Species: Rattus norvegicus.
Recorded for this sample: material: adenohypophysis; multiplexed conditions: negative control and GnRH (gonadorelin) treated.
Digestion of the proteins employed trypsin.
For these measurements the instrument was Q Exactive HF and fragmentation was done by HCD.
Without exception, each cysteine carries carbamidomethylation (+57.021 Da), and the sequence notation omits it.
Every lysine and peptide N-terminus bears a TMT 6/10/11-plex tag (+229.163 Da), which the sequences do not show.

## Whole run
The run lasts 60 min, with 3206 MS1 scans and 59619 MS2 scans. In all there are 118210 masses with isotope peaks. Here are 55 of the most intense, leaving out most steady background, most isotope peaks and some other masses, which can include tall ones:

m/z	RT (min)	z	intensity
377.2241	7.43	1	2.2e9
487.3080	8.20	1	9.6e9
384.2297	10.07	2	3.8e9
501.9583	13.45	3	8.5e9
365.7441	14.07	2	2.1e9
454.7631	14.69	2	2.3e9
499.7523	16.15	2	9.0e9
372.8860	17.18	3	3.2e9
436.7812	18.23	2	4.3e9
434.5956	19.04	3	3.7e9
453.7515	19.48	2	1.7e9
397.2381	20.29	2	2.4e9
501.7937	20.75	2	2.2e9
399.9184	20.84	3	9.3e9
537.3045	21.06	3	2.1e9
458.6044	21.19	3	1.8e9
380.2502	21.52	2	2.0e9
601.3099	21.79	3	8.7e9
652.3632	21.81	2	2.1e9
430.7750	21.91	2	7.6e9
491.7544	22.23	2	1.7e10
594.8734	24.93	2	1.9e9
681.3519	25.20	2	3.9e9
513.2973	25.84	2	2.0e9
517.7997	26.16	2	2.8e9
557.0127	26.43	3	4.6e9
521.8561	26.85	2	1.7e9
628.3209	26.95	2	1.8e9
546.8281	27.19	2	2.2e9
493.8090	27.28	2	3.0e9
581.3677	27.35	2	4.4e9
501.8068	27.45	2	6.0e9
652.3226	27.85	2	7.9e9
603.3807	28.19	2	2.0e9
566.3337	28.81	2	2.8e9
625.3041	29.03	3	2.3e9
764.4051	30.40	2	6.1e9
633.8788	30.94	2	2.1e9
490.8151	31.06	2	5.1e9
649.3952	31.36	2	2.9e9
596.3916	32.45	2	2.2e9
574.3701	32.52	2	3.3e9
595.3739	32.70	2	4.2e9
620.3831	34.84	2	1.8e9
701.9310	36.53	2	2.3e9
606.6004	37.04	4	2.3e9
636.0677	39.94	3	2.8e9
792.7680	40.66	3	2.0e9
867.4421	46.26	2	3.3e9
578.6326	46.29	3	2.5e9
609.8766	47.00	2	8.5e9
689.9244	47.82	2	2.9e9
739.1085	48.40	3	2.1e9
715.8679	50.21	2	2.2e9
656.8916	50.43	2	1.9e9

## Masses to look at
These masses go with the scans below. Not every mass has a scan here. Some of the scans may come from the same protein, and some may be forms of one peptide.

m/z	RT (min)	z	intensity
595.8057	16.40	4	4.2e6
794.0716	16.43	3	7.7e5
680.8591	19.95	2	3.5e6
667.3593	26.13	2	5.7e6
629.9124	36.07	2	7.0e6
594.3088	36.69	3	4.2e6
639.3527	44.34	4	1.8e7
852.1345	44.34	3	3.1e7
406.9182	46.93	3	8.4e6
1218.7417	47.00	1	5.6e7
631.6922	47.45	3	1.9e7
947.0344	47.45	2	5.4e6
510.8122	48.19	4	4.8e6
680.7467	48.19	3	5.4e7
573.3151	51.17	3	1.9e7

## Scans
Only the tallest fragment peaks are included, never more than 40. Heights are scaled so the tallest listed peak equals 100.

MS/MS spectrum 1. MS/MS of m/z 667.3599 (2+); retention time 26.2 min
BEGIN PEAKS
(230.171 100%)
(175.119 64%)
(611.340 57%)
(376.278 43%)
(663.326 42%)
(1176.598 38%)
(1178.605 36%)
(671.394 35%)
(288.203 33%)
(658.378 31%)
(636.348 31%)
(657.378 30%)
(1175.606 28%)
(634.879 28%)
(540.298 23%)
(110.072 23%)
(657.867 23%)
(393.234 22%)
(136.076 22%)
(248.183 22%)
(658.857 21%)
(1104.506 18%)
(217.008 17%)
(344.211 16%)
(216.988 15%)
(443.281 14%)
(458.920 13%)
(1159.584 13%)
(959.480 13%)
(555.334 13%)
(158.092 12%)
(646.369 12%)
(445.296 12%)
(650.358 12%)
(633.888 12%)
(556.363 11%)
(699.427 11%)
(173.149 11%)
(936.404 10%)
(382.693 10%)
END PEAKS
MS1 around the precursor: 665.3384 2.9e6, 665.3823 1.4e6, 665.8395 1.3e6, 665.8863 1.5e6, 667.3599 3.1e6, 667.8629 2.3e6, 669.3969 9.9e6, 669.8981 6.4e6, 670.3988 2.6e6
Proposed sequence: NVIDCQLSR
Match confidence: firm
Not ruled out: n/a
From: RPTOR independent companion of MTOR, complex 2 (Rictor, A0A8I5ZNG4)
Interpreted peaks: {"y1": 175.119, "y5": 663.326, "b1": 344.211, "b2": 443.281, "b3": 556.363, "b4": 671.394, "b6": 959.480, "b8": 1159.584, "y1-NH3": 158.092, "precursor-NH3²⁺": 658.857, "tag ion": 230.171}

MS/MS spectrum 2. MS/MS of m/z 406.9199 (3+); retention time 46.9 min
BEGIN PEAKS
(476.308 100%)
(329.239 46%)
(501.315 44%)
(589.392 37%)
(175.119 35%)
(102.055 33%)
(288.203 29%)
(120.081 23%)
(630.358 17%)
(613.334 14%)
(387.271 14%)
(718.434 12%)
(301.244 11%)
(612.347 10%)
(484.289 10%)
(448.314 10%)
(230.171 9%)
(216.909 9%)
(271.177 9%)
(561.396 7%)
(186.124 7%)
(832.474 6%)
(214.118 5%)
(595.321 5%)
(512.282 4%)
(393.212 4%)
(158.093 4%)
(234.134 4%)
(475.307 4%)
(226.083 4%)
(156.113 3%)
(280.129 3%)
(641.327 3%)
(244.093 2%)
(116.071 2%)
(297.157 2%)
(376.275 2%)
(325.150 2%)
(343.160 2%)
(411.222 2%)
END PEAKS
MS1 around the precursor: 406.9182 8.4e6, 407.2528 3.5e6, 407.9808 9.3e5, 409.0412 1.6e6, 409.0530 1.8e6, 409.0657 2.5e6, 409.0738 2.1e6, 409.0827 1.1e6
Proposed sequence: VFLENVIR
Match confidence: firm
Not ruled out: n/a
From: Histone H4 (H4c2, P62804)
Interpreted peaks: {"y1": 175.119, "y2": 288.203, "y3": 387.271, "y4": 501.315, "y5": 630.358, "b1": 329.239, "b2": 476.308, "b3": 589.392, "b4": 718.434, "b5": 832.474, "y1-NH3": 158.093, "y2-NH3": 271.177, "y4-NH3": 484.289, "y5-H2O": 612.347, "y5-NH3": 613.334, "a1": 301.244, "a2": 448.314, "a3": 561.396, "internal-NV-CO": 186.124, "internal-NV": 214.118, "internal-EN-H2O": 226.083, "internal-EN": 244.093, "internal-ENV-H2O": 325.150, "internal-ENV": 343.160, "Imm-E": 102.055, "Imm-F": 120.081, "tag ion": 230.171}

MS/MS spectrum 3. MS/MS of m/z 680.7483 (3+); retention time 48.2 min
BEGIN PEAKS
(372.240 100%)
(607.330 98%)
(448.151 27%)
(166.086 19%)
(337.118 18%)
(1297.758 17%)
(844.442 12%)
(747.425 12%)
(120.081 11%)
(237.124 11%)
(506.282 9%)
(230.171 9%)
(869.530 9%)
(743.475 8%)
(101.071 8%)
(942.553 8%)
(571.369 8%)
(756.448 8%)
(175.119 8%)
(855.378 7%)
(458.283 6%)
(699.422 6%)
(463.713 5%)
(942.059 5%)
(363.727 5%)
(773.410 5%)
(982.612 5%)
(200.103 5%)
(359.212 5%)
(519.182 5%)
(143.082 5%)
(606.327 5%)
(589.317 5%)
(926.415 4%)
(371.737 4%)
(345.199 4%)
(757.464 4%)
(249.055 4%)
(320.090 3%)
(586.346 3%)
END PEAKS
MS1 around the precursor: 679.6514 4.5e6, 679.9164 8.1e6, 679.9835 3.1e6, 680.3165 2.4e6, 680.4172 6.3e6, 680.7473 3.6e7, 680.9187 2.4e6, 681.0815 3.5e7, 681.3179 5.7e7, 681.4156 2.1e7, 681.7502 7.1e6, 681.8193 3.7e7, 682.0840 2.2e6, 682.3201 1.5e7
Proposed sequence: DLIQGLLTVDPNKR
Match confidence: firm
Not ruled out: n/a
From: Ribosomal protein S6 kinase (Rps6ka5, A0A8I6A7D1)
Interpreted peaks: {"y1": 175.119, "y4": 743.475, "y4²⁺": 372.240, "y8²⁺": 586.346, "b1": 345.199, "b2": 458.283, "b3": 571.369, "b4": 699.422, "b5": 756.448, "b6": 869.530, "b7": 982.612, "b10": 1297.758, "y4-NH3²⁺": 363.727, "Imm-Q": 101.071, "tag ion": 230.171}

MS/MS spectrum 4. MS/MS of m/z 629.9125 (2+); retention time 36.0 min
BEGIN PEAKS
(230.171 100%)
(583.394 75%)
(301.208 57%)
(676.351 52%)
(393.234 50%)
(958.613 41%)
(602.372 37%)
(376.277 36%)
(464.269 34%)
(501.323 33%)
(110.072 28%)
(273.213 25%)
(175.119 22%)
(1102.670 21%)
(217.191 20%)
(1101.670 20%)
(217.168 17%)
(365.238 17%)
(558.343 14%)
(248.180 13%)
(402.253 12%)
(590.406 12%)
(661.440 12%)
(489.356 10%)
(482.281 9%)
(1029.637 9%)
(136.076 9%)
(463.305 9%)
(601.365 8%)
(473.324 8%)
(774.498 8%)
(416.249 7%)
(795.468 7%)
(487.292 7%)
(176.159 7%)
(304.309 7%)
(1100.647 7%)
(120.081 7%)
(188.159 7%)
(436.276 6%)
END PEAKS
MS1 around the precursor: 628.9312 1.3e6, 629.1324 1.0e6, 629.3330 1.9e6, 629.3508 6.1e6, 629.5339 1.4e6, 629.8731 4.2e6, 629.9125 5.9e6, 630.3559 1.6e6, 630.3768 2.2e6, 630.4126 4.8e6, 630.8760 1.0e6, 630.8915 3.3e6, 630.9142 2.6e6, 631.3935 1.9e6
Proposed sequence: APSIATIK
Match confidence: firm
Not ruled out: n/a
From: RPTOR independent companion of MTOR, complex 2 (Rictor, A0A8I5ZNG4)
Interpreted peaks: {"y1": 376.277, "y2": 489.356, "y3": 590.406, "y4": 661.440, "y7": 958.613, "b1": 301.208, "a1": 273.213, "tag ion": 230.171}

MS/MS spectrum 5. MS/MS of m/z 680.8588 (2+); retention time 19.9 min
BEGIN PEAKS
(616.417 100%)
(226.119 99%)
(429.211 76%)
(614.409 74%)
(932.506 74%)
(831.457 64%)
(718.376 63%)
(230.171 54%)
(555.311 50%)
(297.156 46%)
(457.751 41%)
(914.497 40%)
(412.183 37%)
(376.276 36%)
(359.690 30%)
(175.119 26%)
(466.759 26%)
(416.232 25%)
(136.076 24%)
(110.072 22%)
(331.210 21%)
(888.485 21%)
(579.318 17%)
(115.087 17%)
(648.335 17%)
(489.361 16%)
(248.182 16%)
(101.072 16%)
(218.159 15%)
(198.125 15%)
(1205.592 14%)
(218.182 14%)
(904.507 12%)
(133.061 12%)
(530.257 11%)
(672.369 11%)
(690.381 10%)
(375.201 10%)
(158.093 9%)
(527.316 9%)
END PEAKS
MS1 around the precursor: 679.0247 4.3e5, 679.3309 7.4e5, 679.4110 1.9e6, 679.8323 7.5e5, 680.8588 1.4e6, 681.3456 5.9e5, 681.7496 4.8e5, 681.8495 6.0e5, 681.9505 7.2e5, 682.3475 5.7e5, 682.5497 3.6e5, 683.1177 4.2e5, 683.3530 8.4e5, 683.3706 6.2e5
Proposed sequence: TSHYLTPQAN
Match confidence: firm
Not ruled out: n/a
From: RPTOR independent companion of MTOR, complex 2 (Rictor, A0A8I5ZNG4)
Interpreted peaks: {"y1": 133.061, "y4": 429.211, "y5": 530.257, "b3": 555.311, "b4": 718.376, "b5": 831.457, "b5²⁺": 416.232, "b6": 932.506, "b6²⁺": 466.759, "b8²⁺": 579.318, "y4-NH3": 412.183, "b6-H2O": 914.497, "b6-H2O²⁺": 457.751, "a3": 527.316, "a4": 690.381, "a6": 904.507, "internal-PQ-CO": 198.125, "internal-PQ": 226.119, "internal-PQA": 297.156, "Imm-Q": 101.072, "Imm-H": 110.072, "Imm-Y": 136.076, "tag ion": 230.171}

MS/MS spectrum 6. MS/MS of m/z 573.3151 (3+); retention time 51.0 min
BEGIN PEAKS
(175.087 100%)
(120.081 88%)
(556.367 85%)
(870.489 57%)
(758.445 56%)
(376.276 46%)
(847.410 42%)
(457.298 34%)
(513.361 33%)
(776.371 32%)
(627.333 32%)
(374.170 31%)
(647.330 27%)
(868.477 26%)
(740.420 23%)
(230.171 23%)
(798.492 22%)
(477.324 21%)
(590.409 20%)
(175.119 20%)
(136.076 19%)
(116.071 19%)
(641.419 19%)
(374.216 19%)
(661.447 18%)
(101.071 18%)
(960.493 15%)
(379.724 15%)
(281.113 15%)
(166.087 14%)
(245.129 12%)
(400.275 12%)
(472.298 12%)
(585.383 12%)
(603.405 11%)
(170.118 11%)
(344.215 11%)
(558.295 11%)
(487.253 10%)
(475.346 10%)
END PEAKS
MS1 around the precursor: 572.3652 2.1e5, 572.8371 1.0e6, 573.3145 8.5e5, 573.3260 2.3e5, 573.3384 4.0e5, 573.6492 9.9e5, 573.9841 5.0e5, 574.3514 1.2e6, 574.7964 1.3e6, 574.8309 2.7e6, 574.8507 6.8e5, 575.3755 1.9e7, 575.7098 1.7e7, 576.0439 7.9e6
Proposed sequence: NIVW[Oxidation]IAECIAQR
Match confidence: good
Not ruled out: n/a
From: ATPase H+ transporting V0 subunit D1 (Atp6v0d1, F7FFW7)
Interpreted peaks: {"y1": 175.119, "y3": 374.216, "y5": 647.330, "y6": 776.371, "y7": 847.410, "y8": 960.493, "b1": 344.215, "b2": 457.298, "b3": 556.367, "b4": 758.445, "Imm-Q": 101.071, "tag ion": 230.171}

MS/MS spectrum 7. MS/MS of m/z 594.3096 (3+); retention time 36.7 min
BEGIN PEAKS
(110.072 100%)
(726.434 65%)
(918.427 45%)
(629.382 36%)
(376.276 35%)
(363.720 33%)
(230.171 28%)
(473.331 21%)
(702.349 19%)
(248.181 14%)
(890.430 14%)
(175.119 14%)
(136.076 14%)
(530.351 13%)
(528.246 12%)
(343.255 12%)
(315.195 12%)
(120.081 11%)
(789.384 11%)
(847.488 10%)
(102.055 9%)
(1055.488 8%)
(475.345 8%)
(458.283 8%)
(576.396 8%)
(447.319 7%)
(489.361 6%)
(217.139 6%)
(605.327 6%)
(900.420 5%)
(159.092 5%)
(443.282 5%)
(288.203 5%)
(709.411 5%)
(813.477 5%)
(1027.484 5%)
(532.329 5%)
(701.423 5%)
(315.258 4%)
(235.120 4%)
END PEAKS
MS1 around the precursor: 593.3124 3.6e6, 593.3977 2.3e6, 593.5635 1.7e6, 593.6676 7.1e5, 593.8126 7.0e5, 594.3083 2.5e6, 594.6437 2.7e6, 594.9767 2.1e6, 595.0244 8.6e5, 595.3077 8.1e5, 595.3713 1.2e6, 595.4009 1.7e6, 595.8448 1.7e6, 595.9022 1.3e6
Proposed sequence: LDEDSEHPPMILR
Match confidence: firm
Not ruled out: n/a
From: WD repeat domain phosphoinositide-interacting protein 2 (Wipi2, Q6AY57)
Interpreted peaks: {"y1": 175.119, "y2": 288.203, "y4": 532.329, "y5": 629.382, "y5²⁺": 315.195, "y6": 726.434, "y6²⁺": 363.720, "b1": 343.255, "b2": 458.283, "b4": 702.349, "b5": 789.384, "b6": 918.427, "b7": 1055.488, "b7²⁺": 528.246, "y6-NH3": 709.411, "b6-H2O": 900.420, "a1": 315.258, "a6": 890.430, "internal-HP": 235.120, "Imm-E": 102.055, "Imm-H": 110.072, "tag ion": 230.171}

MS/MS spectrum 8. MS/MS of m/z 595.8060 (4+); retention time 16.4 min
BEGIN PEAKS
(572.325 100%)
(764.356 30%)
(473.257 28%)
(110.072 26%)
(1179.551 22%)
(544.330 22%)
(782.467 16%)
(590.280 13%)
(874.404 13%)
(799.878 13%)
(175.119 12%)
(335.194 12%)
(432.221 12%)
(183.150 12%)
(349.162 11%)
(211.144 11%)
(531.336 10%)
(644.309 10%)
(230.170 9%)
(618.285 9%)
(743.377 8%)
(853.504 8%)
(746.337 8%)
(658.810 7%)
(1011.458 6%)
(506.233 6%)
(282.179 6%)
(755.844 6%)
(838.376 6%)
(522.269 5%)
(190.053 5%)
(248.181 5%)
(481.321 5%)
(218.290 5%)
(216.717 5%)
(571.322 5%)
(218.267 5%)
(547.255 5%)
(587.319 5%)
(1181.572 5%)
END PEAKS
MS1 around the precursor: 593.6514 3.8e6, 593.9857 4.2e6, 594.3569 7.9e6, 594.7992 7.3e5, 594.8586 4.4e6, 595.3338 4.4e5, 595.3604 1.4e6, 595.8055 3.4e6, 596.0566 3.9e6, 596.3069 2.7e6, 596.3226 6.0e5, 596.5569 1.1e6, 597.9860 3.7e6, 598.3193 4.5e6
Proposed sequence: EGGVPLAPNHPAHGAQADQER
Match confidence: firm
Not ruled out: n/a
From: Autophagy-related protein 13 (Atg13, A0A8I5Y5V4)
Interpreted peaks: {"y1": 175.119, "y3": 432.221, "y5": 618.285, "y6": 746.337, "y8": 874.404, "y9": 1011.458, "y9²⁺": 506.233, "y11": 1179.551, "y11²⁺": 590.280, "y12²⁺": 658.810, "y14²⁺": 764.356, "y15²⁺": 799.878, "b3": 473.257, "b4": 572.325, "b6": 782.467, "b7": 853.504, "y14-NH3²⁺": 755.844, "a4": 544.330, "internal-PL-CO": 183.150, "internal-PL": 211.144, "internal-PLA": 282.179, "internal-PNH": 349.162, "Imm-H": 110.072, "tag ion": 230.170}

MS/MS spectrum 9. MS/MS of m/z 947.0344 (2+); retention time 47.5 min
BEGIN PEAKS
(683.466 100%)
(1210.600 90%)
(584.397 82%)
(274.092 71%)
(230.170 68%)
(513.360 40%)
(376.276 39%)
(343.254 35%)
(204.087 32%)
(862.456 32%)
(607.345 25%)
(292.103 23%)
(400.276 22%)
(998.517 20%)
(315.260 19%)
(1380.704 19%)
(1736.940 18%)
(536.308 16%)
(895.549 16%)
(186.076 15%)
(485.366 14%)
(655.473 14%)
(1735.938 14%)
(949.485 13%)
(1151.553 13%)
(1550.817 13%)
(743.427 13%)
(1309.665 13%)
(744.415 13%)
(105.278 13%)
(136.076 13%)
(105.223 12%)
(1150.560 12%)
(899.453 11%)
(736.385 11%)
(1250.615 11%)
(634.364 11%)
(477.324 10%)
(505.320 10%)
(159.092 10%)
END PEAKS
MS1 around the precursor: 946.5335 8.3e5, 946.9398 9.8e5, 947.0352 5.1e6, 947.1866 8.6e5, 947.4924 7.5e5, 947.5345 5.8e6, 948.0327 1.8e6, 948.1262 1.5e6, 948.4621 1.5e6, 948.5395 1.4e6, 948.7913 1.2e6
Proposed sequence: IGIAVPDVYEACK
Match confidence: firm
Not ruled out: n/a
From: Lactoylglutathione lyase (Glo1, Q6P7Q4)
Interpreted peaks: {"y1": 376.276, "y2": 536.308, "y3": 607.345, "y4": 736.385, "y5": 899.453, "y6": 998.517, "y8": 1210.600, "y9": 1309.665, "y10": 1380.704, "y12": 1550.817, "b1": 343.254, "b2": 400.276, "b3": 513.360, "b4": 584.397, "b5": 683.466, "b7": 895.549, "a1": 315.260, "a3": 485.366, "a5": 655.473, "Imm-Y": 136.076, "tag ion": 230.170}

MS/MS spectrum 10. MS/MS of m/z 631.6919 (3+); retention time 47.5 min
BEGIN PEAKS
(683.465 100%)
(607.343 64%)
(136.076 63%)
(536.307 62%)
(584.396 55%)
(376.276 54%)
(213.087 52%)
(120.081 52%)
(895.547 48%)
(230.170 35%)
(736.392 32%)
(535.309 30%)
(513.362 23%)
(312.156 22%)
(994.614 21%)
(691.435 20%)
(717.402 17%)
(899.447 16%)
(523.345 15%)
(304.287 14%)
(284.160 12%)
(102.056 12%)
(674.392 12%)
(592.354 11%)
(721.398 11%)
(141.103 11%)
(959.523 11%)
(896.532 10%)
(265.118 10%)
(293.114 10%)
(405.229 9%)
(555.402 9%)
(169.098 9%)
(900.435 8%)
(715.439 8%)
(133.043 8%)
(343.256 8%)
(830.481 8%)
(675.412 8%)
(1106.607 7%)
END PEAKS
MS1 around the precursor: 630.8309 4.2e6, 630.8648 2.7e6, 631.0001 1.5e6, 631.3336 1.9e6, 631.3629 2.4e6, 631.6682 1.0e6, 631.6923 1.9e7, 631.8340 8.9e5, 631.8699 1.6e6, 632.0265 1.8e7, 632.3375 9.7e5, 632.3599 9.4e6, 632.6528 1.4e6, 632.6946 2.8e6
The same neutral mass as scan 9, in a different charge state and at about the same time. Recurring here: scan 9's b4, b5, b7, y1, y2, y3, y4 and y5.
Proposed sequence: IGIAVPDVYEACK
Match confidence: firm
Not ruled out: n/a
From: Lactoylglutathione lyase (Glo1, Q6P7Q4)
Interpreted peaks: {"y1": 376.276, "y2": 536.307, "y3": 607.343, "y4": 736.392, "y5": 899.447, "b1": 343.256, "b3": 513.362, "b4": 584.396, "b5": 683.465, "b7": 895.547, "b8": 994.614, "internal-PD": 213.087, "internal-YE-CO": 265.118, "internal-YE": 293.114, "internal-VPD": 312.156, "Imm-E": 102.056, "Imm-C(cam)": 133.043, "Imm-Y": 136.076, "tag ion": 230.170}

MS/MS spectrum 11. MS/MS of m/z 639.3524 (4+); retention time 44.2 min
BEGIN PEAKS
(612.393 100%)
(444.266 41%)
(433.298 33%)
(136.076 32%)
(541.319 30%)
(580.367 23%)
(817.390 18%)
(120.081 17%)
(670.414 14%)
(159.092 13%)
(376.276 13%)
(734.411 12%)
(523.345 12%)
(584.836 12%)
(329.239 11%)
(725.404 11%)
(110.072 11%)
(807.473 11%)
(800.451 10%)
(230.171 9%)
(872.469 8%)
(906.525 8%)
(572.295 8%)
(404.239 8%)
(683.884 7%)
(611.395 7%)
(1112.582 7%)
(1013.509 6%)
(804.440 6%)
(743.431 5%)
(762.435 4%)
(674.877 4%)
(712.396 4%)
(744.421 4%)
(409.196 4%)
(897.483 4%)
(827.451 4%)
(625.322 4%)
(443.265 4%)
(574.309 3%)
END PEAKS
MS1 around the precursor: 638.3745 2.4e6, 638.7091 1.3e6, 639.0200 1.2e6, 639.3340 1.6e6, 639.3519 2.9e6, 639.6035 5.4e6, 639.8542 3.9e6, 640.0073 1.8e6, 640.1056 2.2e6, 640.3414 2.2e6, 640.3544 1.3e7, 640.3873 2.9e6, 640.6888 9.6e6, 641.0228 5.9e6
Proposed sequence: EKPPEEPTTWTGYFGK
Match confidence: firm
Not ruled out: n/a
From: WD repeat domain phosphoinositide-interacting protein 2 (Wipi2, Q6AY57)
Interpreted peaks: {"y1": 376.276, "y2": 433.298, "y3": 580.367, "y4": 743.431, "y5": 800.451, "b6²⁺": 584.836, "b8²⁺": 683.884, "b9²⁺": 734.411, "b10²⁺": 827.451, "b8-H2O²⁺": 674.877, "b9-H2O²⁺": 725.404, "b12-H2O²⁺": 897.483, "Imm-F": 120.081, "Imm-Y": 136.076, "Imm-W": 159.092, "tag ion": 230.171}

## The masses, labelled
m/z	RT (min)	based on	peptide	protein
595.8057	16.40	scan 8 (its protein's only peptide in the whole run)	EGGVPLAPNHPAHGAQADQER	Atg13 (rests on one peptide)
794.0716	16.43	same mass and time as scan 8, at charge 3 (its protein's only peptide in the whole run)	EGGVPLAPNHPAHGAQADQER	Atg13 (rests on one peptide)
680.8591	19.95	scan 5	TSHYLTPQAN	Rictor
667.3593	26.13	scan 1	NVIDCQLSR	Rictor
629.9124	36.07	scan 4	APSIATIK	Rictor
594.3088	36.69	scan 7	LDEDSEHPPMILR	Wipi2
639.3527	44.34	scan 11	EKPPEEPTTWTGYFGK	Wipi2
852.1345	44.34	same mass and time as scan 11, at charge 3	EKPPEEPTTWTGYFGK	Wipi2
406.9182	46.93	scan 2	VFLENVIR	H4c2
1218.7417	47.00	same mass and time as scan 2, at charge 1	VFLENVIR	H4c2
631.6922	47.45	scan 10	IGIAVPDVYEACK	Glo1
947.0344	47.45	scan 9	IGIAVPDVYEACK	Glo1
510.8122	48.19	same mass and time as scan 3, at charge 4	DLIQGLLTVDPNKR	Rps6ka5
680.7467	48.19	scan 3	DLIQGLLTVDPNKR	Rps6ka5
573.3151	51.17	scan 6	NIVW[Oxidation]IAECIAQR	Atp6v0d1

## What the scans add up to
- Scans 1, 4 and 5: 3 peptides of RPTOR independent companion of MTOR, complex 2 (Rictor, A0A8I5ZNG4). These scans cover residues 214-222, 1266-1275 and 1305-1312 of its 1733 residues.
- Scans 7 and 11: 2 peptides of WD repeat domain phosphoinositide-interacting protein 2 (Wipi2, Q6AY57). These scans cover residues 264-279 and 431-443 of its 445 residues.